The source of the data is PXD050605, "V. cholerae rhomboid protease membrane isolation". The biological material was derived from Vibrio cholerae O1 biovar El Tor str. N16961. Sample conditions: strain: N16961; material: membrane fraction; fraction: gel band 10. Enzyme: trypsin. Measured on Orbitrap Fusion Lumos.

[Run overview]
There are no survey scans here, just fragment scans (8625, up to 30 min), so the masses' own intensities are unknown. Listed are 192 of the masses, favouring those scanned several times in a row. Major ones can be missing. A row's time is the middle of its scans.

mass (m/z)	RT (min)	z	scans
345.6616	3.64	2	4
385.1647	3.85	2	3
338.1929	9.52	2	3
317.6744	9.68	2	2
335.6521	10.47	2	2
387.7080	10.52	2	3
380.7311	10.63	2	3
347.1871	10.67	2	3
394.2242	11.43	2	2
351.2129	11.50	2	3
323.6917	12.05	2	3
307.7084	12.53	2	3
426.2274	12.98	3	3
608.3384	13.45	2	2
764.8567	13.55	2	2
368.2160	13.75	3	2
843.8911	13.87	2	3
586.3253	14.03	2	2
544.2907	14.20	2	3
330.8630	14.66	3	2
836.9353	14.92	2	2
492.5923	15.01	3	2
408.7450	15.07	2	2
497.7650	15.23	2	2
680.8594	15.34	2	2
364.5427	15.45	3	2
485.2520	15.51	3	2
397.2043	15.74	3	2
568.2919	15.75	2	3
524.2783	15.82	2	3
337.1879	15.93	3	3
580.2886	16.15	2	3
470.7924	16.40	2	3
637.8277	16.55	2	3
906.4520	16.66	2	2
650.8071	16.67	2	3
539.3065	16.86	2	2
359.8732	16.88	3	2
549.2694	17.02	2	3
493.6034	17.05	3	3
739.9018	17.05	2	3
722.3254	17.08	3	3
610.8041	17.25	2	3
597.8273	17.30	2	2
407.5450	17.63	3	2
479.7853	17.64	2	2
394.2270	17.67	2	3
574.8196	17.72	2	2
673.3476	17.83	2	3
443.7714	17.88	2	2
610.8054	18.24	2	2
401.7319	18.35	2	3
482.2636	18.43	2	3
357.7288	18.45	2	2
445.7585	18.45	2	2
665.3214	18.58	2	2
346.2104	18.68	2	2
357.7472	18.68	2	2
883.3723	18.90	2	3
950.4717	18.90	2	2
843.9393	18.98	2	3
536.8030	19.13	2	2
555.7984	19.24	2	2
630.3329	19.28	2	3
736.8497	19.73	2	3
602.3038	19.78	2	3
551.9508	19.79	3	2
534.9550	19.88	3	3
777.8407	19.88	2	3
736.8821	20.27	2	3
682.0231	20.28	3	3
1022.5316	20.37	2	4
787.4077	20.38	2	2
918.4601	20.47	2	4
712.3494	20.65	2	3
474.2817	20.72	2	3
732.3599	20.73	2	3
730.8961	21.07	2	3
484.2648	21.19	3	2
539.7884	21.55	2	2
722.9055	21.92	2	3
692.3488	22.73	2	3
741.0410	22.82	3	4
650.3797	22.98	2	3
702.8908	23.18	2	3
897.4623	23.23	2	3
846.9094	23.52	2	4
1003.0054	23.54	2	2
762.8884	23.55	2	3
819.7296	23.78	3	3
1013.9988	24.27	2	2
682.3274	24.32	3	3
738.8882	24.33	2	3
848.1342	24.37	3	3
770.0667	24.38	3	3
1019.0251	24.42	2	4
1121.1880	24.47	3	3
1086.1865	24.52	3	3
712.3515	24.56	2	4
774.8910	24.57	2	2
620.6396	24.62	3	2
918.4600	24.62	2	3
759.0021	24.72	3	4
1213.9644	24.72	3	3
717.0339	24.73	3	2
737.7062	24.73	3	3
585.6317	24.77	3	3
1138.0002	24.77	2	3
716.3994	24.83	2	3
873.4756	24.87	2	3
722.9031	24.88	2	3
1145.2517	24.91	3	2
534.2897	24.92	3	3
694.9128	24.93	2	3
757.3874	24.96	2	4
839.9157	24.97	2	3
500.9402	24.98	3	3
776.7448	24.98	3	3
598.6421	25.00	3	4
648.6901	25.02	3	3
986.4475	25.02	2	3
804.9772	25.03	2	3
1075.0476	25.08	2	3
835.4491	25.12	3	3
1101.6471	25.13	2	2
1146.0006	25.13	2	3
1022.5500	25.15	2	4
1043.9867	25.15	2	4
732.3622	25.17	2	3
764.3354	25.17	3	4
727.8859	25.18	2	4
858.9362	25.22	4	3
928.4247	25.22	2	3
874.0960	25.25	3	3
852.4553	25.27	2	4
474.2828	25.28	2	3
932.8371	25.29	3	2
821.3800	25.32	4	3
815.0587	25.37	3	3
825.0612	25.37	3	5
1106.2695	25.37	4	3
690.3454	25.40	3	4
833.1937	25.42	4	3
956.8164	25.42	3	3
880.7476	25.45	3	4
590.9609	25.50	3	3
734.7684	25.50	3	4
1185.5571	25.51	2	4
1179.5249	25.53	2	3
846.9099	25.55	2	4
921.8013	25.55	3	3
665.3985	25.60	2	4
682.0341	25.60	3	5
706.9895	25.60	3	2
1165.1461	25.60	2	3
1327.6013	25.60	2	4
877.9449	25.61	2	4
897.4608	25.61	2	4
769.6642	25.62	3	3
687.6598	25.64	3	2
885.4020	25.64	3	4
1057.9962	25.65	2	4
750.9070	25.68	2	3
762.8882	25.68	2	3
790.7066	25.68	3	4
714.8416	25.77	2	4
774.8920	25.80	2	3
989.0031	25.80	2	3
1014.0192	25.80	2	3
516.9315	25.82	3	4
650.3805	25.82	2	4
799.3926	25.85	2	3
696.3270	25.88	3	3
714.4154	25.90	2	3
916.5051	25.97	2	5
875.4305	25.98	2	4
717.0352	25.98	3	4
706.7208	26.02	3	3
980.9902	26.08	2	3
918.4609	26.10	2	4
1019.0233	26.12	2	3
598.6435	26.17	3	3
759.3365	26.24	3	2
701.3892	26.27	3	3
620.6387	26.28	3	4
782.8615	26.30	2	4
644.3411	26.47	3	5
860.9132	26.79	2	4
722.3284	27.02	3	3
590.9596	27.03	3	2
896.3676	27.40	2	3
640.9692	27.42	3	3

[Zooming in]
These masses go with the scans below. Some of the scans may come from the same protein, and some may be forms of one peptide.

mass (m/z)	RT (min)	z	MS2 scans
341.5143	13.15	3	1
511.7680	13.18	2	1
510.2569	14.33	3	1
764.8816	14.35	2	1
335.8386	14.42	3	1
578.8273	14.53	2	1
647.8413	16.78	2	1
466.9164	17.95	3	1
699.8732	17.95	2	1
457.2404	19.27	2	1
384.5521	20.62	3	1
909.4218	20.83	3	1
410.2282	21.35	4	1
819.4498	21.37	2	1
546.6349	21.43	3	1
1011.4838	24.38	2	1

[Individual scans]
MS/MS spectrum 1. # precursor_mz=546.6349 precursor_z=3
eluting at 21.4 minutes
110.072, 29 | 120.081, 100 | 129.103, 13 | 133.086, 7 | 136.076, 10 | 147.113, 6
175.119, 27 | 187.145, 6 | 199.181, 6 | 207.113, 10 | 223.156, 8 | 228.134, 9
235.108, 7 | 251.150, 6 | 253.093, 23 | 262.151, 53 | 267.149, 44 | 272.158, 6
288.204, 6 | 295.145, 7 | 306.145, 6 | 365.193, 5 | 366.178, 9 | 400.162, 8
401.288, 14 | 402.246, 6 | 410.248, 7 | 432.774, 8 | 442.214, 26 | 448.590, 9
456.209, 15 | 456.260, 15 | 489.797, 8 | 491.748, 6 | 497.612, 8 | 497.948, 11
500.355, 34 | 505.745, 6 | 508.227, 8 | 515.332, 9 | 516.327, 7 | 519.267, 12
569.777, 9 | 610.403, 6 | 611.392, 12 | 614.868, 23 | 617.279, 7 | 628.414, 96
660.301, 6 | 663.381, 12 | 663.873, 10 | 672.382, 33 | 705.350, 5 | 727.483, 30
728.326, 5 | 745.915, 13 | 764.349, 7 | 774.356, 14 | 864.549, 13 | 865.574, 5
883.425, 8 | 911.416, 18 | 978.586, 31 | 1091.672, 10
Assignment: FFDHINHVQVILR, 99%
From: Ribosome hibernation promoting factor (VC_2530, H9L4N9)
Peak annotations:
110.072, 29 <imm(H)> | 120.081, 100 <imm(F)> | 129.103, 13 <none> | 133.086, 7 <none> | 136.076, 10 <none> | 147.113, 6 <none>
175.119, 27 <y1> | 187.145, 6 <none> | 199.181, 6 <none> | 207.113, 10 <none> | 223.156, 8 <int. HI-CO> | 228.134, 9 <int. IN>
235.108, 7 <none> | 251.150, 6 <int. HI> | 253.093, 23 <int. DH> | 262.151, 53 <none> | 267.149, 44 <a2> | 272.158, 6 <none>
288.204, 6 <y2> | 295.145, 7 <b2> | 306.145, 6 <none> | 365.193, 5 <int. HIN> | 366.178, 9 <int. DHI> | 400.162, 8 <int. FDH>
401.288, 14 <y3> | 402.246, 6 <none> | 410.248, 7 <y10+++> | 432.774, 8 <y7++> | 442.214, 26 <none> | 448.590, 9 <y11+++>
456.209, 15 <b7++> | 456.260, 15 <none> | 489.797, 8 <y8++> | 491.748, 6 <none> | 497.612, 8 <y12+++> | 497.948, 11 <y12+++ isotope>
500.355, 34 <y4> | 505.745, 6 <b8++> | 508.227, 8 <none> | 515.332, 9 <none> | 516.327, 7 <none> | 519.267, 12 <none>
569.777, 9 <b9++> | 610.403, 6 <none> | 611.392, 12 <y5-NH3> | 614.868, 23 <y10++> | 617.279, 7 <none> | 628.414, 96 <y5>
660.301, 6 <none> | 663.381, 12 <y11-H2O++> | 663.873, 10 <y11-NH3++> | 672.382, 33 <y11++> | 705.350, 5 <none> | 727.483, 30 <y6>
728.326, 5 <none> | 745.915, 13 <y12++> | 764.349, 7 <none> | 774.356, 14 <b6> | 864.549, 13 <y7> | 865.574, 5 <none>
883.425, 8 <a7> | 911.416, 18 <b7> | 978.586, 31 <y8> | 1091.672, 10 <y9>

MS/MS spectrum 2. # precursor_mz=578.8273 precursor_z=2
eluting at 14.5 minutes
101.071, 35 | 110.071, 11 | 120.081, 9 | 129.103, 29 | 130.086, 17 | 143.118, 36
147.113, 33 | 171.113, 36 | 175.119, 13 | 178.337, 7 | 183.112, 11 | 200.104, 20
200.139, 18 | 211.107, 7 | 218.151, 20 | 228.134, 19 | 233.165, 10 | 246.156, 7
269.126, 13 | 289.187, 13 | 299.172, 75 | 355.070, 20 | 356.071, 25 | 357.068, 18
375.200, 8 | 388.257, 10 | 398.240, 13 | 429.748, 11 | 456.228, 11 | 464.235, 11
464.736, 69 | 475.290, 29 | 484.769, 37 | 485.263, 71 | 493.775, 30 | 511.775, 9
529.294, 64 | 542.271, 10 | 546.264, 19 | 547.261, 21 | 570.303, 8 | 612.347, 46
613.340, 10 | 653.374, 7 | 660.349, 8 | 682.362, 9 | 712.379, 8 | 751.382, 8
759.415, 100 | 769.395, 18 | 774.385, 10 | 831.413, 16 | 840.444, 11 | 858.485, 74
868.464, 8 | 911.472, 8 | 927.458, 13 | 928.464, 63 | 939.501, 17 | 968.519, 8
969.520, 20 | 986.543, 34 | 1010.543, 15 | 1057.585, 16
Assignment: VAQVFHSVAAK, 99%
From: Ubiquinone/menaquinone biosynthesis C-methyltransferase UbiE (ubiE, Q9KVQ6)
Peak annotations:
101.071, 35 <imm(Q)> | 110.071, 11 <imm(H)> | 120.081, 9 <imm(F)> | 129.103, 29 <y1-H2O> | 130.086, 17 <y1-NH3> | 143.118, 36 <a2>
147.113, 33 <y1> | 171.113, 36 <b2> | 175.119, 13 <none> | 178.337, 7 <none> | 183.112, 11 <none> | 200.104, 20 <int. AQ>
200.139, 18 <y2-H2O> | 211.107, 7 <none> | 218.151, 20 <y2> | 228.134, 19 <int. QV> | 233.165, 10 <none> | 246.156, 7 <none>
269.126, 13 <none> | 289.187, 13 <y3> | 299.172, 75 <b3> | 355.070, 20 <none> | 356.071, 25 <none> | 357.068, 18 <none>
375.200, 8 <int. QVF> | 388.257, 10 <y4> | 398.240, 13 <b4> | 429.748, 11 <y8++> | 456.228, 11 <none> | 464.235, 11 <none>
464.736, 69 <none> | 475.290, 29 <y5> | 484.769, 37 <y9-H2O++> | 485.263, 71 <y9-NH3++> | 493.775, 30 <y9++> | 511.775, 9 <none>
529.294, 64 <y10++> | 542.271, 10 <none> | 546.264, 19 <none> | 547.261, 21 <none> | 570.303, 8 <none> | 612.347, 46 <y6>
613.340, 10 <none> | 653.374, 7 <none> | 660.349, 8 <none> | 682.362, 9 <b6> | 712.379, 8 <none> | 751.382, 8 <b7-H2O>
759.415, 100 <y7> | 769.395, 18 <b7> | 774.385, 10 <none> | 831.413, 16 <none> | 840.444, 11 <none> | 858.485, 74 <y8>
868.464, 8 <b8> | 911.472, 8 <none> | 927.458, 13 <none> | 928.464, 63 <none> | 939.501, 17 <b9> | 968.519, 8 <none>
969.520, 20 <y9-NH3> | 986.543, 34 <y9> | 1010.543, 15 <b10> | 1057.585, 16 <y10>

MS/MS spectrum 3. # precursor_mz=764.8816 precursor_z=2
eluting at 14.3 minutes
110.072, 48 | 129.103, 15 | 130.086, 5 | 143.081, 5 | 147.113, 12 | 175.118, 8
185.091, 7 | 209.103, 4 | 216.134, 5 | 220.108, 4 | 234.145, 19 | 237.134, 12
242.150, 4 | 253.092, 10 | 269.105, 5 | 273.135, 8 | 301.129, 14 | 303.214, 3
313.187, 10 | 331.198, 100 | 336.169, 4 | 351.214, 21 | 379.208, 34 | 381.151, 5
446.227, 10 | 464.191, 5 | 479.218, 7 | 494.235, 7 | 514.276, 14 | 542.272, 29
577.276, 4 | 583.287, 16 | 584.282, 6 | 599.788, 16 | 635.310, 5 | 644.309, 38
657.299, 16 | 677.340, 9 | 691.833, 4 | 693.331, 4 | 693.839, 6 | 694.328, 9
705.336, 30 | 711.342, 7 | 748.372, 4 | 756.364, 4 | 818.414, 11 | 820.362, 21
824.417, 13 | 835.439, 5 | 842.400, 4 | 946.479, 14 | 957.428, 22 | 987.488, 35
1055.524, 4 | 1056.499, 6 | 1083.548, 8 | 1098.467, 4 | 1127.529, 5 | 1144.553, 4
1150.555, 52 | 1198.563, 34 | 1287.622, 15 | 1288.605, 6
Assignment: AAVHYYLQHDPSK, 99%
From: Uncharacterized protein (VC_1150, Q9KSV6)
Peak annotations:
110.072, 48 <imm(H)> | 129.103, 15 <y1-H2O> | 130.086, 5 <y1-NH3> | 143.081, 5 <b2> | 147.113, 12 <y1> | 175.118, 8 <none>
185.091, 7 <int. PS> | 209.103, 4 <none> | 216.134, 5 <y2-H2O> | 220.108, 4 <none> | 234.145, 19 <y2> | 237.134, 12 <int. VH>
242.150, 4 <b3> | 253.092, 10 <int. HD> | 269.105, 5 <none> | 273.135, 8 <int. HY-CO> | 301.129, 14 <int. HY> | 303.214, 3 <none>
313.187, 10 <y3-H2O> | 331.198, 100 <y3> | 336.169, 4 <none> | 351.214, 21 <a4> | 379.208, 34 <b4> | 381.151, 5 <int. QHD>
446.227, 10 <y4> | 464.191, 5 <int. HYY> | 479.218, 7 <none> | 494.235, 7 <int. LQHD> | 514.276, 14 <a5> | 542.272, 29 <b5>
577.276, 4 <int. HYYL> | 583.287, 16 <y5> | 584.282, 6 <none> | 599.788, 16 <b10++> | 635.310, 5 <y10-H2O++> | 644.309, 38 <y10++>
657.299, 16 <none> | 677.340, 9 <a6> | 691.833, 4 <b12++> | 693.331, 4 <y6-H2O> | 693.839, 6 <y11++> | 694.328, 9 <none>
705.336, 30 <b6> | 711.342, 7 <y6> | 748.372, 4 <none> | 756.364, 4 <precursor-NH3++> | 818.414, 11 <b7> | 820.362, 21 <none>
824.417, 13 <y7> | 835.439, 5 <none> | 842.400, 4 <none> | 946.479, 14 <b8> | 957.428, 22 <none> | 987.488, 35 <y8>
1055.524, 4 <none> | 1056.499, 6 <none> | 1083.548, 8 <b9> | 1098.467, 4 <none> | 1127.529, 5 <none> | 1144.553, 4 <none>
1150.555, 52 <y9> | 1198.563, 34 <b10> | 1287.622, 15 <y10> | 1288.605, 6 <none>

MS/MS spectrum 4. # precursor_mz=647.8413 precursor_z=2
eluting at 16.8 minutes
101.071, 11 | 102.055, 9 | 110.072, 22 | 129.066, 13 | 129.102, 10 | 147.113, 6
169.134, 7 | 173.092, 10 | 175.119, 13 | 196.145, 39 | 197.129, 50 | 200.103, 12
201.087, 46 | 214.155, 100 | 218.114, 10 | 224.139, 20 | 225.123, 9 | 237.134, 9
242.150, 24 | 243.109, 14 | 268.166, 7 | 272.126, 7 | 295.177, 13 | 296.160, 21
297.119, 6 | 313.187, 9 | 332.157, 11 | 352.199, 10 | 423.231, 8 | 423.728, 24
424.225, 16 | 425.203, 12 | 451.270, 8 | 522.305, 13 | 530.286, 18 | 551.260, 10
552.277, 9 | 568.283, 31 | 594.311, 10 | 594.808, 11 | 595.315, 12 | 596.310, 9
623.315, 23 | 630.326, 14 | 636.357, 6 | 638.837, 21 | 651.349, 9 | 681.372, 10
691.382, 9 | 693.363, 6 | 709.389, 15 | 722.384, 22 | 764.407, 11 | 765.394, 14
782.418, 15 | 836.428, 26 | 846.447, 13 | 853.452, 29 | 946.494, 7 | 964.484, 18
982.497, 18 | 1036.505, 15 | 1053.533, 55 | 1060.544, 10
Assignment: QIAEATLHVNQA, 99%
From: Ribosome hibernation promoting factor (VC_2530, H9L4N9)
Peak annotations:
101.071, 11 <a1> | 102.055, 9 <imm(E)> | 110.072, 22 <imm(H)> | 129.066, 13 <none> | 129.102, 10 <none> | 147.113, 6 <none>
169.134, 7 <none> | 173.092, 10 <int. AT> | 175.119, 13 <none> | 196.145, 39 <none> | 197.129, 50 <none> | 200.103, 12 <y2-H2O>
201.087, 46 <y2-NH3> | 214.155, 100 <a2> | 218.114, 10 <y2> | 224.139, 20 <b2-H2O> | 225.123, 9 <b2-NH3> | 237.134, 9 <int. HV>
242.150, 24 <b2> | 243.109, 14 <int. NQ> | 268.166, 7 <none> | 272.126, 7 <int. AEA> | 295.177, 13 <b3-H2O> | 296.160, 21 <b3-NH3>
297.119, 6 <none> | 313.187, 9 <b3> | 332.157, 11 <y3> | 352.199, 10 <int. TLH> | 423.231, 8 <none> | 423.728, 24 <b8-H2O++>
424.225, 16 <none> | 425.203, 12 <b4-NH3> | 451.270, 8 <none> | 522.305, 13 <none> | 530.286, 18 <b10-H2O++> | 551.260, 10 <y5-NH3>
552.277, 9 <none> | 568.283, 31 <y5> | 594.311, 10 <b11-H2O++> | 594.808, 11 <b11-NH3++> | 595.315, 12 <b11-NH3++ isotope> | 596.310, 9 <b6-H2O>
623.315, 23 <none> | 630.326, 14 <none> | 636.357, 6 <none> | 638.837, 21 <precursor-H2O++> | 651.349, 9 <none> | 681.372, 10 <y6>
691.382, 9 <none> | 693.363, 6 <none> | 709.389, 15 <b7-H2O> | 722.384, 22 <none> | 764.407, 11 <y7-H2O> | 765.394, 14 <y7-NH3>
782.418, 15 <y7> | 836.428, 26 <y8-NH3> | 846.447, 13 <b8-H2O> | 853.452, 29 <y8> | 946.494, 7 <b9-NH3> | 964.484, 18 <y9-H2O>
982.497, 18 <y9> | 1036.505, 15 <y10-NH3> | 1053.533, 55 <y10> | 1060.544, 10 <b10-NH3>

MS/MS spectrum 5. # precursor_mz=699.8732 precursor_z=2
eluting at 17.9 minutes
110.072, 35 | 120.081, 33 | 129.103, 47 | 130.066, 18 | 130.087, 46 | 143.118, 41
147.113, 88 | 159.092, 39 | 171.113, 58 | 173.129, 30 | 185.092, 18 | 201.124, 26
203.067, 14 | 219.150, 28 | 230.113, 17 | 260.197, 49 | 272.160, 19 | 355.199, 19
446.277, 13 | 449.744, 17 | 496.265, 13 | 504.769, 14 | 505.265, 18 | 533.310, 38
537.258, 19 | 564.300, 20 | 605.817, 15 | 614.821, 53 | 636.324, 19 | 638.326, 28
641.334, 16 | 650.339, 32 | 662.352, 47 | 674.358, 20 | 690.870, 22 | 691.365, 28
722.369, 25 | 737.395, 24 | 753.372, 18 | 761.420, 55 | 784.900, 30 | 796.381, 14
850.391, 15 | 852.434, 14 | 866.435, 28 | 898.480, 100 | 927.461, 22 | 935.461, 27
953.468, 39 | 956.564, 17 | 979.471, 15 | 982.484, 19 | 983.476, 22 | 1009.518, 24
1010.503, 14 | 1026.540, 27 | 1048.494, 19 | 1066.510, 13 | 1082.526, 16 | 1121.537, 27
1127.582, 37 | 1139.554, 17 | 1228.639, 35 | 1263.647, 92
Assignment: VATTQHVESWLK, 99%
From: Uncharacterized protein (VC_1150, Q9KSV6)
Peak annotations:
110.072, 35 <imm(H)> | 120.081, 33 <none> | 129.103, 47 <y1-H2O> | 130.066, 18 <none> | 130.087, 46 <y1-NH3> | 143.118, 41 <a2>
147.113, 88 <y1> | 159.092, 39 <imm(W)> | 171.113, 58 <b2> | 173.129, 30 <none> | 185.092, 18 <none> | 201.124, 26 <none>
203.067, 14 <none> | 219.150, 28 <none> | 230.113, 17 <int. TQ> | 260.197, 49 <y2> | 272.160, 19 <b3> | 355.199, 19 <b4-H2O>
446.277, 13 <y3> | 449.744, 17 <y7++> | 496.265, 13 <none> | 504.769, 14 <y8-H2O++> | 505.265, 18 <y8-NH3++> | 533.310, 38 <y4>
537.258, 19 <none> | 564.300, 20 <y9++> | 605.817, 15 <y10-H2O++> | 614.821, 53 <y10++> | 636.324, 19 <none> | 638.326, 28 <b6>
641.334, 16 <y11-H2O++> | 650.339, 32 <y11++> | 662.352, 47 <y5> | 674.358, 20 <none> | 690.870, 22 <precursor-H2O++> | 691.365, 28 <precursor-NH3++>
722.369, 25 <none> | 737.395, 24 <b7> | 753.372, 18 <none> | 761.420, 55 <y6> | 784.900, 30 <none> | 796.381, 14 <none>
850.391, 15 <none> | 852.434, 14 <none> | 866.435, 28 <b8> | 898.480, 100 <y7> | 927.461, 22 <none> | 935.461, 27 <b9-H2O>
953.468, 39 <b9> | 956.564, 17 <none> | 979.471, 15 <none> | 982.484, 19 <none> | 983.476, 22 <none> | 1009.518, 24 <y8-NH3>
1010.503, 14 <none> | 1026.540, 27 <y8> | 1048.494, 19 <none> | 1066.510, 13 <none> | 1082.526, 16 <none> | 1121.537, 27 <b10-H2O>
1127.582, 37 <y9> | 1139.554, 17 <b10> | 1228.639, 35 <y10> | 1263.647, 92 <none>

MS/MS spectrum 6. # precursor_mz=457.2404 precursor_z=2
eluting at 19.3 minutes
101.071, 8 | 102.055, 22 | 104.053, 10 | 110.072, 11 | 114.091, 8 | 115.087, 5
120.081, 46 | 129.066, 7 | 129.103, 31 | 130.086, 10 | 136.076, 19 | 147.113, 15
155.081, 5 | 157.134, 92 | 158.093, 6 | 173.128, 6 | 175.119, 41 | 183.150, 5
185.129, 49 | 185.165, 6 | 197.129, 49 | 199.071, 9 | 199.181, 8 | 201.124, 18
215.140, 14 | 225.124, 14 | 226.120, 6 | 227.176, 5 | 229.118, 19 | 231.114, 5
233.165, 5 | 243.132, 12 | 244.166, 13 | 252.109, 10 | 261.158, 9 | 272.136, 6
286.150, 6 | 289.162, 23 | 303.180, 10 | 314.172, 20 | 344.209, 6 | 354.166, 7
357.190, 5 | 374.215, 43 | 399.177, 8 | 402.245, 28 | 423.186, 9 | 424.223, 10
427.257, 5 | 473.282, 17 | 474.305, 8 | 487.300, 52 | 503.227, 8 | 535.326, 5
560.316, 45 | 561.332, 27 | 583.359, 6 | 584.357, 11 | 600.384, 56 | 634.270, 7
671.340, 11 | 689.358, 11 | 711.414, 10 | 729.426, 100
Assignment: [Gln->pyro-Glu]-QIESALNR, 99%
From: Uncharacterized protein (VC_1150, Q9KSV6)
Peak annotations:
101.071, 8 <imm(Q)> | 102.055, 22 <imm(E)> | 104.053, 10 <none> | 110.072, 11 <none> | 114.091, 8 <none> | 115.087, 5 <none>
120.081, 46 <none> | 129.066, 7 <none> | 129.103, 31 <none> | 130.086, 10 <none> | 136.076, 19 <none> | 147.113, 15 <none>
155.081, 5 <none> | 157.134, 92 <none> | 158.093, 6 <y1-NH3> | 173.128, 6 <none> | 175.119, 41 <y1> | 183.150, 5 <none>
185.129, 49 <none> | 185.165, 6 <none> | 197.129, 49 <a2> | 199.071, 9 <none> | 199.181, 8 <none> | 201.124, 18 <none>
215.140, 14 <none> | 225.124, 14 <b2> | 226.120, 6 <none> | 227.176, 5 <none> | 229.118, 19 <none> | 231.114, 5 <none>
233.165, 5 <none> | 243.132, 12 <none> | 244.166, 13 <none> | 252.109, 10 <none> | 261.158, 9 <none> | 272.136, 6 <y2-NH3>
286.150, 6 <none> | 289.162, 23 <y2> | 303.180, 10 <none> | 314.172, 20 <none> | 344.209, 6 <none> | 354.166, 7 <b3>
357.190, 5 <none> | 374.215, 43 <none> | 399.177, 8 <none> | 402.245, 28 <y3> | 423.186, 9 <b4-H2O> | 424.223, 10 <none>
427.257, 5 <none> | 473.282, 17 <y4> | 474.305, 8 <none> | 487.300, 52 <none> | 503.227, 8 <none> | 535.326, 5 <none>
560.316, 45 <y5> | 561.332, 27 <none> | 583.359, 6 <none> | 584.357, 11 <none> | 600.384, 56 <none> | 634.270, 7 <none>
671.340, 11 <none> | 689.358, 11 <y6> | 711.414, 10 <none> | 729.426, 100 <none>
Probably mixed in: ALELLAQR (2+, m/z 457.28): b2 185.129, y2 303.180, b3 314.172, y3 374.215, b4 427.257, y4 487.300, y5 600.384, y6 729.426

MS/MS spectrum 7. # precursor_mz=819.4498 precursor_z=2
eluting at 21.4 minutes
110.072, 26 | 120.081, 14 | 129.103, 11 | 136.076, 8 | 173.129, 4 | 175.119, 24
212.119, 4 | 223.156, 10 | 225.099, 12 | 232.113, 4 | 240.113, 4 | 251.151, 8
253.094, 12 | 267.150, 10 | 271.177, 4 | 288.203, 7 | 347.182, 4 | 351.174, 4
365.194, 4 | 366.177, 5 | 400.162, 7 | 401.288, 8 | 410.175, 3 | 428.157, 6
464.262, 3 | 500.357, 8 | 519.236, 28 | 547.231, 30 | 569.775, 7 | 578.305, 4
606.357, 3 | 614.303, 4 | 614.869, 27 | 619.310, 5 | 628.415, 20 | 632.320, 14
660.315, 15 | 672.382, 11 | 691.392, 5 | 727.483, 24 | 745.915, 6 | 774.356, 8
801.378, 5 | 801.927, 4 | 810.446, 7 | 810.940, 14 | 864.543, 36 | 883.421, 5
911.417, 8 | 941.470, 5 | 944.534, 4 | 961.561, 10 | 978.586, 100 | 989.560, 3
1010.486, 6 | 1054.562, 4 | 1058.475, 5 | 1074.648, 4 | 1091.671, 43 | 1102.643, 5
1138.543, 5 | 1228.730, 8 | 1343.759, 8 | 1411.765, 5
Same neutral mass as scan 1, at another charge and at about the same time. The peaks in common include that scan's y5, y6, y7, y8, y9, y10++, y11++ and y12++.
Assignment: FFDHINHVQVILR, 99%
From: Ribosome hibernation promoting factor (VC_2530, H9L4N9)
Peak annotations:
110.072, 26 <imm(H)> | 120.081, 14 <imm(F)> | 129.103, 11 <none> | 136.076, 8 <none> | 173.129, 4 <none> | 175.119, 24 <y1>
212.119, 4 <none> | 223.156, 10 <int. HI-CO> | 225.099, 12 <int. DH-CO> | 232.113, 4 <none> | 240.113, 4 <none> | 251.151, 8 <int. HI>
253.094, 12 <int. DH> | 267.150, 10 <a2> | 271.177, 4 <y2-NH3> | 288.203, 7 <y2> | 347.182, 4 <none> | 351.174, 4 <none>
365.194, 4 <int. HIN> | 366.177, 5 <int. DHI> | 400.162, 7 <int. FDH> | 401.288, 8 <y3> | 410.175, 3 <b3> | 428.157, 6 <none>
464.262, 3 <int. INHV> | 500.357, 8 <y4> | 519.236, 28 <a4> | 547.231, 30 <b4> | 569.775, 7 <b9++> | 578.305, 4 <none>
606.357, 3 <y10-NH3++> | 614.303, 4 <none> | 614.869, 27 <y10++> | 619.310, 5 <b10++> | 628.415, 20 <y5> | 632.320, 14 <a5>
660.315, 15 <b5> | 672.382, 11 <y11++> | 691.392, 5 <none> | 727.483, 24 <y6> | 745.915, 6 <y12++> | 774.356, 8 <b6>
801.378, 5 <none> | 801.927, 4 <none> | 810.446, 7 <precursor-H2O++> | 810.940, 14 <precursor-NH3++> | 864.543, 36 <y7> | 883.421, 5 <a7>
911.417, 8 <b7> | 941.470, 5 <none> | 944.534, 4 <none> | 961.561, 10 <y8-NH3> | 978.586, 100 <y8> | 989.560, 3 <none>
1010.486, 6 <b8> | 1054.562, 4 <none> | 1058.475, 5 <none> | 1074.648, 4 <y9-NH3> | 1091.671, 43 <y9> | 1102.643, 5 <none>
1138.543, 5 <b9> | 1228.730, 8 <y10> | 1343.759, 8 <y11> | 1411.765, 5 <none>

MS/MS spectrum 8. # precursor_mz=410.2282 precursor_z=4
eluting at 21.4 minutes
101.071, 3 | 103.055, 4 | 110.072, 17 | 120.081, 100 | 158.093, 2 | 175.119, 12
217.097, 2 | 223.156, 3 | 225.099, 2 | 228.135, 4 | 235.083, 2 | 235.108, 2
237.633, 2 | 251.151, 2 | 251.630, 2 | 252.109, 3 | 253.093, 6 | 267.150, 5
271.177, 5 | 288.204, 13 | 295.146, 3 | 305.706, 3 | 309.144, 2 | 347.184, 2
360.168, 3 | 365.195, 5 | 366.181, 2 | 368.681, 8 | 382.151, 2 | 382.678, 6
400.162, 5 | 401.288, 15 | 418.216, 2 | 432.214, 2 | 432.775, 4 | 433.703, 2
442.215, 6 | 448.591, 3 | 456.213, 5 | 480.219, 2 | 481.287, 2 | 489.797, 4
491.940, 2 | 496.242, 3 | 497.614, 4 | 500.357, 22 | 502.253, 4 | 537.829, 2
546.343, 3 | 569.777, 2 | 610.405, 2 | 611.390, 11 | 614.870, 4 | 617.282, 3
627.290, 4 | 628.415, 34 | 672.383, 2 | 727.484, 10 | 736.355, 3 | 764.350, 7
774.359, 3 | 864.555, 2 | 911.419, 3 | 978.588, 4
Same neutral mass as scan 1, in a different charge state and at about the same time. Shared peaks include that scan's y6, y7++, y8, y8++, y10++, y11++, y11+++ and y12+++.
Assignment: FFDHINHVQVILR, 99%
From: Ribosome hibernation promoting factor (VC_2530, H9L4N9)
Peak annotations:
101.071, 3 <imm(Q)> | 103.055, 4 <none> | 110.072, 17 <imm(H)> | 120.081, 100 <imm(F)> | 158.093, 2 <y1-NH3> | 175.119, 12 <y1>
217.097, 2 <none> | 223.156, 3 <int. HI-CO> | 225.099, 2 <int. DH-CO> | 228.135, 4 <int. IN> | 235.083, 2 <none> | 235.108, 2 <none>
237.633, 2 <none> | 251.151, 2 <int. HI> | 251.630, 2 <none> | 252.109, 3 <int. NH> | 253.093, 6 <int. DH> | 267.150, 5 <a2>
271.177, 5 <y2-NH3> | 288.204, 13 <y2> | 295.146, 3 <b2> | 305.706, 3 <none> | 309.144, 2 <none> | 347.184, 2 <none>
360.168, 3 <none> | 365.195, 5 <int. HIN> | 366.181, 2 <int. DHI> | 368.681, 8 <none> | 382.151, 2 <none> | 382.678, 6 <none>
400.162, 5 <int. FDH> | 401.288, 15 <y3> | 418.216, 2 <none> | 432.214, 2 <none> | 432.775, 4 <y7++> | 433.703, 2 <none>
442.215, 6 <none> | 448.591, 3 <y11+++> | 456.213, 5 <b7++> | 480.219, 2 <int. DHIN> | 481.287, 2 <y8-NH3++> | 489.797, 4 <y8++>
491.940, 2 <none> | 496.242, 3 <none> | 497.614, 4 <y12+++> | 500.357, 22 <y4> | 502.253, 4 <int. HINH> | 537.829, 2 <y9-NH3++>
546.343, 3 <y9++> | 569.777, 2 <b9++> | 610.405, 2 <none> | 611.390, 11 <y5-NH3> | 614.870, 4 <y10++> | 617.282, 3 <none>
627.290, 4 <none> | 628.415, 34 <y5> | 672.383, 2 <y11++> | 727.484, 10 <y6> | 736.355, 3 <none> | 764.350, 7 <none>
774.359, 3 <b6> | 864.555, 2 <none> | 911.419, 3 <b7> | 978.588, 4 <y8>

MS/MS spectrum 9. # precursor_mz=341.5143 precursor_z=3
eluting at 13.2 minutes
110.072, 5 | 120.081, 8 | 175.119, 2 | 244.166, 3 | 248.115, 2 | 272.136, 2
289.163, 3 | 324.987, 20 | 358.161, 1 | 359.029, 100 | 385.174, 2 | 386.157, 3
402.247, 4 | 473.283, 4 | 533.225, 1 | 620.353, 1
Assignment: QHHFALNR, 99%
From: Uncharacterized protein (VC_1150, Q9KSV6)
Peak annotations:
110.072, 5 <imm(H)> | 120.081, 8 <imm(F)> | 175.119, 2 <y1> | 244.166, 3 <none> | 248.115, 2 <b2-H2O> | 272.136, 2 <y2-NH3>
289.163, 3 <y2> | 324.987, 20 <none> | 358.161, 1 <none> | 359.029, 100 <none> | 385.174, 2 <b3-H2O> | 386.157, 3 <b3-NH3>
402.247, 4 <y3> | 473.283, 4 <y4> | 533.225, 1 <b4-NH3> | 620.353, 1 <y5>

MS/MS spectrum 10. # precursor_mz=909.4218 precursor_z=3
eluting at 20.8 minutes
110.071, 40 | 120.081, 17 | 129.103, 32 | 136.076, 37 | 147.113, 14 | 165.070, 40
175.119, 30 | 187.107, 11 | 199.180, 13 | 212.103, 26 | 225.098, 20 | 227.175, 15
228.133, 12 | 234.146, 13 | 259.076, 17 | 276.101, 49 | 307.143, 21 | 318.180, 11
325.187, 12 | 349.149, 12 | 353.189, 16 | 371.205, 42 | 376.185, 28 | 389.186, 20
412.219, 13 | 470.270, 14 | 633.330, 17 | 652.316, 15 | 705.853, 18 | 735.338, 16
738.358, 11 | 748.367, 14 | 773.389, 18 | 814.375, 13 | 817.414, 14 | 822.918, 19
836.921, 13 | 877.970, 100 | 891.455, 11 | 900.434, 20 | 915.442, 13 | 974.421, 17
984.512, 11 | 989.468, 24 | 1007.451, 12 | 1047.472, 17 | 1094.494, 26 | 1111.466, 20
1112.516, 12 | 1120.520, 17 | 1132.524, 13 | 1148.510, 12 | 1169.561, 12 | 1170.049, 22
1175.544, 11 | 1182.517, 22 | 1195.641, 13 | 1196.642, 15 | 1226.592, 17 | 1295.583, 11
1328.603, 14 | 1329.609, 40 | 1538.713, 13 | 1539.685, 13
Assignment: M[Oxidation]QINIQGHHIDLTDSMQDYVHSK, 90%
From: Ribosome hibernation promoting factor (VC_2530, H9L4N9)
Peak annotations:
110.071, 40 <imm(H)> | 120.081, 17 <none> | 129.103, 32 <y1-H2O> | 136.076, 37 <imm(Y)> | 147.113, 14 <y1> | 165.070, 40 <none>
175.119, 30 <none> | 187.107, 11 <none> | 199.180, 13 <none> | 212.103, 26 <b2-CH4SO> | 225.098, 20 <none> | 227.175, 15 <none>
228.133, 12 <none> | 234.146, 13 <y2> | 259.076, 17 <b2-NH3> | 276.101, 49 <b2> | 307.143, 21 <none> | 318.180, 11 <none>
325.187, 12 <b3-CH4SO> | 349.149, 12 <none> | 353.189, 16 <y3-H2O> | 371.205, 42 <y3> | 376.185, 28 <none> | 389.186, 20 <b3>
412.219, 13 <none> | 470.270, 14 <y4> | 633.330, 17 <y5> | 652.316, 15 <b11++> | 705.853, 18 <none> | 735.338, 16 <none>
738.358, 11 <none> | 748.367, 14 <y6> | 773.389, 18 <none> | 814.375, 13 <none> | 817.414, 14 <none> | 822.918, 19 <none>
836.921, 13 <none> | 877.970, 100 <none> | 891.455, 11 <none> | 900.434, 20 <none> | 915.442, 13 <none> | 974.421, 17 <none>
984.512, 11 <none> | 989.468, 24 <y8-H2O> | 1007.451, 12 <y8> | 1047.472, 17 <b18++> | 1094.494, 26 <y9> | 1111.466, 20 <none>
1112.516, 12 <y19++> | 1120.520, 17 <none> | 1132.524, 13 <none> | 1148.510, 12 <none> | 1169.561, 12 <y20++> | 1170.049, 22 <none>
1175.544, 11 <none> | 1182.517, 22 <none> | 1195.641, 13 <none> | 1196.642, 15 <none> | 1226.592, 17 <none> | 1295.583, 11 <none>
1328.603, 14 <none> | 1329.609, 40 <none> | 1538.713, 13 <none> | 1539.685, 13 <none>

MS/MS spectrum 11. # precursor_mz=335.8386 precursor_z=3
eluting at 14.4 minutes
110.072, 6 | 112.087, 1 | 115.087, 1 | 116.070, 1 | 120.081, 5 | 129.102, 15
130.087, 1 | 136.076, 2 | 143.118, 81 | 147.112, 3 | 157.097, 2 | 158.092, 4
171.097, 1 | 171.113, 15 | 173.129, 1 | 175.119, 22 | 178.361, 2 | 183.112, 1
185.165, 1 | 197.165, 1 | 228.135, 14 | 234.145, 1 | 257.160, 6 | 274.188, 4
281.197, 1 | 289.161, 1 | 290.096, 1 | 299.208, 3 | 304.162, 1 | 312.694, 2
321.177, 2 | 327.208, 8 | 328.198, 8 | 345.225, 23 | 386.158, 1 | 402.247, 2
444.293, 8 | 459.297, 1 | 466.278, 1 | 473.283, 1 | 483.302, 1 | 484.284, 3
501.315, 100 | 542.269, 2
Compared with scan 9, this peptide measures about 17.03 Da lighter. Recurring here: scan 9's y1, y2, y3 and y4.
Assignment: [Gln->pyro-Glu]-QHHFALNR, 90%
From: Uncharacterized protein (VC_1150, Q9KSV6)
Peak annotations:
110.072, 6 <imm(H)> | 112.087, 1 <imm(R-NH3)> | 115.087, 1 <none> | 116.070, 1 <none> | 120.081, 5 <imm(F)> | 129.102, 15 <none>
130.087, 1 <none> | 136.076, 2 <none> | 143.118, 81 <none> | 147.112, 3 <none> | 157.097, 2 <none> | 158.092, 4 <y1-NH3>
171.097, 1 <none> | 171.113, 15 <none> | 173.129, 1 <none> | 175.119, 22 <y1> | 178.361, 2 <none> | 183.112, 1 <none>
185.165, 1 <none> | 197.165, 1 <none> | 228.135, 14 <none> | 234.145, 1 <none> | 257.160, 6 <none> | 274.188, 4 <none>
281.197, 1 <none> | 289.161, 1 <y2> | 290.096, 1 <none> | 299.208, 3 <none> | 304.162, 1 <none> | 312.694, 2 <none>
321.177, 2 <none> | 327.208, 8 <none> | 328.198, 8 <none> | 345.225, 23 <none> | 386.158, 1 <b3> | 402.247, 2 <y3>
444.293, 8 <none> | 459.297, 1 <none> | 466.278, 1 <none> | 473.283, 1 <y4> | 483.302, 1 <none> | 484.284, 3 <none>
501.315, 100 <none> | 542.269, 2 <none>

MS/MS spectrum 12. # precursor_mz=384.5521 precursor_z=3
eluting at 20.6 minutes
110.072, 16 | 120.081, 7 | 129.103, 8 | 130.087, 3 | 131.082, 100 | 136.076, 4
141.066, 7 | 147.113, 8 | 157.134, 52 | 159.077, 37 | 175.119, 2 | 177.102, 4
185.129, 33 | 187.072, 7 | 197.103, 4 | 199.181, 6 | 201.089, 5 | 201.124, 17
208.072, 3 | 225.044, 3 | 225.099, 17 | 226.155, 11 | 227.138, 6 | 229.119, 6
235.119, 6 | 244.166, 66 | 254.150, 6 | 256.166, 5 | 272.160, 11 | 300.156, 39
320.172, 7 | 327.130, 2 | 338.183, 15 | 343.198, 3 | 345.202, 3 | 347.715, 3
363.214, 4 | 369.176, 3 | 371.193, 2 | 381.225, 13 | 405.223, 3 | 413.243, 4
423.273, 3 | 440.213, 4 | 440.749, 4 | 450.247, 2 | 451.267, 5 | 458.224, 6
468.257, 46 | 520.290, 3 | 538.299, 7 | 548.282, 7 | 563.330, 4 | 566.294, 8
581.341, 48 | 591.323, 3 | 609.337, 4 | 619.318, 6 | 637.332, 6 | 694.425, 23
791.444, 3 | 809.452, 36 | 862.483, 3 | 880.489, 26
Assignment: SALADLLSHPK, 99%
From: Uncharacterized protein (VC_1150, Q9KSV6)
Peak annotations:
110.072, 16 <imm(H)> | 120.081, 7 <none> | 129.103, 8 <y1-H2O> | 130.087, 3 <y1-NH3> | 131.082, 100 <a2> | 136.076, 4 <none>
141.066, 7 <b2-H2O> | 147.113, 8 <y1> | 157.134, 52 <int. AL-CO> | 159.077, 37 <b2> | 175.119, 2 <none> | 177.102, 4 <none>
185.129, 33 <int. AL> | 187.072, 7 <int. AD> | 197.103, 4 <int. SH-CO> | 199.181, 6 <none> | 201.089, 5 <none> | 201.124, 17 <int. LS>
208.072, 3 <none> | 225.044, 3 <none> | 225.099, 17 <int. SH> | 226.155, 11 <y2-H2O> | 227.138, 6 <y2-NH3> | 229.119, 6 <int. DL>
235.119, 6 <int. HP> | 244.166, 66 <y2> | 254.150, 6 <b3-H2O> | 256.166, 5 <int. ALA> | 272.160, 11 <b3> | 300.156, 39 <int. LAD>
320.172, 7 <int. LSH-H2O> | 327.130, 2 <none> | 338.183, 15 <int. LSH> | 343.198, 3 <b4> | 345.202, 3 <none> | 347.715, 3 <y6++>
363.214, 4 <y3-H2O> | 369.176, 3 <none> | 371.193, 2 <int. ALAD> | 381.225, 13 <y3> | 405.223, 3 <none> | 413.243, 4 <int. LADL>
423.273, 3 <none> | 440.213, 4 <b5-H2O> | 440.749, 4 <y8++> | 450.247, 2 <y4-H2O> | 451.267, 5 <int. LLSH> | 458.224, 6 <b5>
468.257, 46 <y4> | 520.290, 3 <none> | 538.299, 7 <none> | 548.282, 7 <none> | 563.330, 4 <y5-H2O> | 566.294, 8 <none>
581.341, 48 <y5> | 591.323, 3 <none> | 609.337, 4 <none> | 619.318, 6 <none> | 637.332, 6 <none> | 694.425, 23 <y6>
791.444, 3 <y7-H2O> | 809.452, 36 <y7> | 862.483, 3 <y8-H2O> | 880.489, 26 <y8>

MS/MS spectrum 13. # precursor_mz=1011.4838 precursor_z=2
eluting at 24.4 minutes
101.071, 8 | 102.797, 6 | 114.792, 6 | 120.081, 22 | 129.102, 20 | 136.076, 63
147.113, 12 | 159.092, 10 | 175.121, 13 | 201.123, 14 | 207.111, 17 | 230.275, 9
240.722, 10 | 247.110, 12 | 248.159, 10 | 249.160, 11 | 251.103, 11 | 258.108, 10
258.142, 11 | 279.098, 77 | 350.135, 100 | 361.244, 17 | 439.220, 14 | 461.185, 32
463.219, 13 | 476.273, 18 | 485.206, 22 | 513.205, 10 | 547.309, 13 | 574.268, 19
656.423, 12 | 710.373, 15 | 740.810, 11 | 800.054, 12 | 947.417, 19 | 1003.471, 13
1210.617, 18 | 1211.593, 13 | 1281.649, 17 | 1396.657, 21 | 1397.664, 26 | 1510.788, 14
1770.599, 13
Assignment: YDAYIDASLNWYADLTK, 90%
From: Uncharacterized protein (VC_1150, Q9KSV6)
Peak annotations:
101.071, 8 <none> | 102.797, 6 <none> | 114.792, 6 <none> | 120.081, 22 <none> | 129.102, 20 <y1-H2O> | 136.076, 63 <imm(Y)>
147.113, 12 <y1> | 159.092, 10 <imm(W)> | 175.121, 13 <none> | 201.123, 14 <int. SL> | 207.111, 17 <none> | 230.275, 9 <none>
240.722, 10 <none> | 247.110, 12 <none> | 248.159, 10 <y2> | 249.160, 11 <none> | 251.103, 11 <a2> | 258.108, 10 <none>
258.142, 11 <none> | 279.098, 77 <b2> | 350.135, 100 <b3> | 361.244, 17 <y3> | 439.220, 14 <none> | 461.185, 32 <none>
463.219, 13 <int. DAYI> | 476.273, 18 <y4> | 485.206, 22 <a4> | 513.205, 10 <b4> | 547.309, 13 <y5> | 574.268, 19 <none>
656.423, 12 <none> | 710.373, 15 <y6> | 740.810, 11 <none> | 800.054, 12 <none> | 947.417, 19 <none> | 1003.471, 13 <none>
1210.617, 18 <y10> | 1211.593, 13 <none> | 1281.649, 17 <y11> | 1396.657, 21 <y12> | 1397.664, 26 <y12 isotope> | 1510.788, 14 <none>
1770.599, 13 <none>

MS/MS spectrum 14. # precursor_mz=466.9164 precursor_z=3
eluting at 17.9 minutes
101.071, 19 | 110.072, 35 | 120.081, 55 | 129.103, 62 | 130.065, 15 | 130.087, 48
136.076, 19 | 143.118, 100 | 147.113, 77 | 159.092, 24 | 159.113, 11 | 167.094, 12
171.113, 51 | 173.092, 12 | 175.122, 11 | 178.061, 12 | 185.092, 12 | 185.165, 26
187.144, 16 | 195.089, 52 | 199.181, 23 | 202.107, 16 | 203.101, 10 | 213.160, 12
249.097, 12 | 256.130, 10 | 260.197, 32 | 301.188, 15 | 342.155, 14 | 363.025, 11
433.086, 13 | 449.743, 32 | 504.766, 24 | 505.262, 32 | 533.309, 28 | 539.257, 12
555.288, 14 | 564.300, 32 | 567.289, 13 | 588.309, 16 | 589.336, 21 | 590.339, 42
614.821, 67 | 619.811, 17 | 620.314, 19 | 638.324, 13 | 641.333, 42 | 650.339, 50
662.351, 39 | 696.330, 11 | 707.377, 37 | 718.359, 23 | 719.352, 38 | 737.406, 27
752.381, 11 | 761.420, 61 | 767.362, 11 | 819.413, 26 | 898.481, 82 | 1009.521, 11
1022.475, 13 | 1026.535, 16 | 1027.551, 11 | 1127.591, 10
Same neutral mass as scan 5, in a different charge state and at about the same time. Recurring here: scan 5's y6, y7, y7++, y8, y9, y9++, y10++ and y11++.
Assignment: VATTQHVESWLK, 99%
From: Uncharacterized protein (VC_1150, Q9KSV6)
Peak annotations:
101.071, 19 <imm(Q)> | 110.072, 35 <imm(H)> | 120.081, 55 <none> | 129.103, 62 <y1-H2O> | 130.065, 15 <none> | 130.087, 48 <y1-NH3>
136.076, 19 <none> | 143.118, 100 <a2> | 147.113, 77 <y1> | 159.092, 24 <imm(W)> | 159.113, 11 <none> | 167.094, 12 <none>
171.113, 51 <b2> | 173.092, 12 <int. AT> | 175.122, 11 <none> | 178.061, 12 <none> | 185.092, 12 <int. TT-H2O> | 185.165, 26 <none>
187.144, 16 <none> | 195.089, 52 <none> | 199.181, 23 <none> | 202.107, 16 <none> | 203.101, 10 <int. TT> | 213.160, 12 <none>
249.097, 12 <none> | 256.130, 10 <none> | 260.197, 32 <y2> | 301.188, 15 <none> | 342.155, 14 <none> | 363.025, 11 <none>
433.086, 13 <none> | 449.743, 32 <y7++> | 504.766, 24 <y8-H2O++> | 505.262, 32 <y8-NH3++> | 533.309, 28 <y4> | 539.257, 12 <none>
555.288, 14 <y9-H2O++> | 564.300, 32 <y9++> | 567.289, 13 <none> | 588.309, 16 <none> | 589.336, 21 <none> | 590.339, 42 <none>
614.821, 67 <y10++> | 619.811, 17 <none> | 620.314, 19 <b6-H2O> | 638.324, 13 <b6> | 641.333, 42 <y11-H2O++> | 650.339, 50 <y11++>
662.351, 39 <y5> | 696.330, 11 <none> | 707.377, 37 <none> | 718.359, 23 <none> | 719.352, 38 <none> | 737.406, 27 <none>
752.381, 11 <none> | 761.420, 61 <y6> | 767.362, 11 <none> | 819.413, 26 <none> | 898.481, 82 <y7> | 1009.521, 11 <y8-NH3>
1022.475, 13 <none> | 1026.535, 16 <y8> | 1027.551, 11 <none> | 1127.591, 10 <y9>

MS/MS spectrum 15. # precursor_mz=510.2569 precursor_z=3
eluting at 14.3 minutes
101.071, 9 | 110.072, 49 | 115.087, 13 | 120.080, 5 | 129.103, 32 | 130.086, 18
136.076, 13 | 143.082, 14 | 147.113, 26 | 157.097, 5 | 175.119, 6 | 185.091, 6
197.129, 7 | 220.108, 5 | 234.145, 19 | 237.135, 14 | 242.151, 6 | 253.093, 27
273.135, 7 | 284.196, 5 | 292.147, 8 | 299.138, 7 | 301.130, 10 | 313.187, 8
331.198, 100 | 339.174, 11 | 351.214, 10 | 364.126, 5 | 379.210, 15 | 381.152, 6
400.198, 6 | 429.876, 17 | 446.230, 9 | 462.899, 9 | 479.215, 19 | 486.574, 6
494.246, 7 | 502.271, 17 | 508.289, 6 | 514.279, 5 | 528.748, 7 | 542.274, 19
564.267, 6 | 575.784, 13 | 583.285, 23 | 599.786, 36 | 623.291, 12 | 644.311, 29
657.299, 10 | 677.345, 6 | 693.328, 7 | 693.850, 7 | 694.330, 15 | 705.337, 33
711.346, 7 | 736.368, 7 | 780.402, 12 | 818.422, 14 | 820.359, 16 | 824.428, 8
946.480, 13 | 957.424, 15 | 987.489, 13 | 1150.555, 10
The same neutral mass as scan 3, at another charge and at about the same time. Shared peaks include scan 3's y4, y5, y6, y7, y8, y9, y10++ and y11++.
Assignment: AAVHYYLQHDPSK, 99%
From: Uncharacterized protein (VC_1150, Q9KSV6)
Peak annotations:
101.071, 9 <imm(Q)> | 110.072, 49 <imm(H)> | 115.087, 13 <a2> | 120.080, 5 <none> | 129.103, 32 <y1-H2O> | 130.086, 18 <y1-NH3>
136.076, 13 <imm(Y)> | 143.082, 14 <b2> | 147.113, 26 <y1> | 157.097, 5 <y3-H2O++> | 175.119, 6 <none> | 185.091, 6 <int. PS>
197.129, 7 <none> | 220.108, 5 <none> | 234.145, 19 <y2> | 237.135, 14 <int. VH> | 242.151, 6 <b3> | 253.093, 27 <int. HD>
273.135, 7 <int. HY-CO> | 284.196, 5 <none> | 292.147, 8 <y5++> | 299.138, 7 <none> | 301.130, 10 <int. HY> | 313.187, 8 <y3-H2O>
331.198, 100 <y3> | 339.174, 11 <none> | 351.214, 10 <a4> | 364.126, 5 <none> | 379.210, 15 <b4> | 381.152, 6 <int. QHD>
400.198, 6 <int. VHY> | 429.876, 17 <y10+++> | 446.230, 9 <y4> | 462.899, 9 <y11+++> | 479.215, 19 <none> | 486.574, 6 <none>
494.246, 7 <y8++> | 502.271, 17 <none> | 508.289, 6 <none> | 514.279, 5 <a5> | 528.748, 7 <none> | 542.274, 19 <b5>
564.267, 6 <none> | 575.784, 13 <y9++> | 583.285, 23 <y5> | 599.786, 36 <b10++> | 623.291, 12 <none> | 644.311, 29 <y10++>
657.299, 10 <none> | 677.345, 6 <a6> | 693.328, 7 <y6-H2O> | 693.850, 7 <y11++> | 694.330, 15 <none> | 705.337, 33 <b6>
711.346, 7 <y6> | 736.368, 7 <none> | 780.402, 12 <none> | 818.422, 14 <b7> | 820.359, 16 <none> | 824.428, 8 <y7>
946.480, 13 <b8> | 957.424, 15 <none> | 987.489, 13 <y8> | 1150.555, 10 <y9>

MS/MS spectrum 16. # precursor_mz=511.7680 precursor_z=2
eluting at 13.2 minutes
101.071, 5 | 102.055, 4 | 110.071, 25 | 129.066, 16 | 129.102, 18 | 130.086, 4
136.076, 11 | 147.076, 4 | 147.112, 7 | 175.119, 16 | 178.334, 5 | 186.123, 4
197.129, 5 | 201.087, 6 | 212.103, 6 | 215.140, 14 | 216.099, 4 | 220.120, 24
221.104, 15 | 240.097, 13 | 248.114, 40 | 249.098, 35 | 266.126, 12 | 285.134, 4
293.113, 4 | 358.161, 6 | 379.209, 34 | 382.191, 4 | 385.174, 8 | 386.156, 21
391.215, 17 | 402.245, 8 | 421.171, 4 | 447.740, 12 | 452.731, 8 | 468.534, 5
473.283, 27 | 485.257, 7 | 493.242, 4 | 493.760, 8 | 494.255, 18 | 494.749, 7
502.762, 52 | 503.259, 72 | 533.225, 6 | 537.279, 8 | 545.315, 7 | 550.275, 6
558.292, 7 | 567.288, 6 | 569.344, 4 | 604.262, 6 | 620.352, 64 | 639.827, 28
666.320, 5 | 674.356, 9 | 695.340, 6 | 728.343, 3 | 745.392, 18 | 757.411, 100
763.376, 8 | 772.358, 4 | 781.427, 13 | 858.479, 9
Same neutral mass as scan 9, at another charge and at about the same time. Shared peaks include scan 9's y1, y3, y4 and y5.
Assignment: QHHFALNR, 99%
From: Uncharacterized protein (VC_1150, Q9KSV6)
Peak annotations:
101.071, 5 <a1> | 102.055, 4 <none> | 110.071, 25 <imm(H)> | 129.066, 16 <none> | 129.102, 18 <none> | 130.086, 4 <none>
136.076, 11 <none> | 147.076, 4 <none> | 147.112, 7 <none> | 175.119, 16 <y1> | 178.334, 5 <none> | 186.123, 4 <none>
197.129, 5 <none> | 201.087, 6 <none> | 212.103, 6 <none> | 215.140, 14 <none> | 216.099, 4 <none> | 220.120, 24 <none>
221.104, 15 <none> | 240.097, 13 <none> | 248.114, 40 <b2-H2O> | 249.098, 35 <b2-NH3> | 266.126, 12 <b2> | 285.134, 4 <int. HF>
293.113, 4 <none> | 358.161, 6 <none> | 379.209, 34 <y6++> | 382.191, 4 <none> | 385.174, 8 <b3-H2O> | 386.156, 21 <b3-NH3>
391.215, 17 <none> | 402.245, 8 <y3> | 421.171, 4 <none> | 447.740, 12 <y7++> | 452.731, 8 <none> | 468.534, 5 <none>
473.283, 27 <y4> | 485.257, 7 <none> | 493.242, 4 <none> | 493.760, 8 <none> | 494.255, 18 <none> | 494.749, 7 <none>
502.762, 52 <precursor-H2O++> | 503.259, 72 <precursor-NH3++> | 533.225, 6 <b4-NH3> | 537.279, 8 <none> | 545.315, 7 <none> | 550.275, 6 <none>
558.292, 7 <none> | 567.288, 6 <none> | 569.344, 4 <none> | 604.262, 6 <b5-NH3> | 620.352, 64 <y5> | 639.827, 28 <none>
666.320, 5 <none> | 674.356, 9 <none> | 695.340, 6 <none> | 728.343, 3 <none> | 745.392, 18 <none> | 757.411, 100 <y6>
763.376, 8 <none> | 772.358, 4 <none> | 781.427, 13 <none> | 858.479, 9 <none>

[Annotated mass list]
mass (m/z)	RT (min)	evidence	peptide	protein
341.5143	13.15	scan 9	QHHFALNR	Uncharacterized protein (Q9KSV6)
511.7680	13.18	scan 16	QHHFALNR	Uncharacterized protein (Q9KSV6)
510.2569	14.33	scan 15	AAVHYYLQHDPSK	Uncharacterized protein (Q9KSV6)
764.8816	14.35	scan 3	AAVHYYLQHDPSK	Uncharacterized protein (Q9KSV6)
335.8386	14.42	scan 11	[Gln->pyro-Glu]-QHHFALNR	Uncharacterized protein (Q9KSV6)
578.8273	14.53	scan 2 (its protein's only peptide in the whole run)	VAQVFHSVAAK	ubiE (rests on one peptide)
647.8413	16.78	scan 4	QIAEATLHVNQA	Ribosome hibernation promoting factor (H9L4N9)
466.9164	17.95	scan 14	VATTQHVESWLK	Uncharacterized protein (Q9KSV6)
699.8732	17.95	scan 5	VATTQHVESWLK	Uncharacterized protein (Q9KSV6)
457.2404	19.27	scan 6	[Gln->pyro-Glu]-QIESALNR	Uncharacterized protein (Q9KSV6)
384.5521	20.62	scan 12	SALADLLSHPK	Uncharacterized protein (Q9KSV6)
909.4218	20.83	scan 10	M[Oxidation]QINIQGHHIDLTDSMQDYVHSK	Ribosome hibernation promoting factor (H9L4N9)
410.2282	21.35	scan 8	FFDHINHVQVILR	Ribosome hibernation promoting factor (H9L4N9)
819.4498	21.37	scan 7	FFDHINHVQVILR	Ribosome hibernation promoting factor (H9L4N9)
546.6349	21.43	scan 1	FFDHINHVQVILR	Ribosome hibernation promoting factor (H9L4N9)
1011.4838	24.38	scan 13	YDAYIDASLNWYADLTK	Uncharacterized protein (Q9KSV6)

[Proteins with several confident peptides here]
- Scans 1, 4, 7, 8 and 10: 3 peptides of Ribosome hibernation promoting factor (VC_2530, H9L4N9). These scans cover residues 1-23, 30-42 and 48-59 of its 95 residues.
- Scans 3, 5, 6, 9, 11, 12, 13, 14, 15 and 16: 6 peptides of Uncharacterized protein (VC_1150, Q9KSV6). These scans cover residues 60-76, 97-129 and 169-187 of its 201 residues.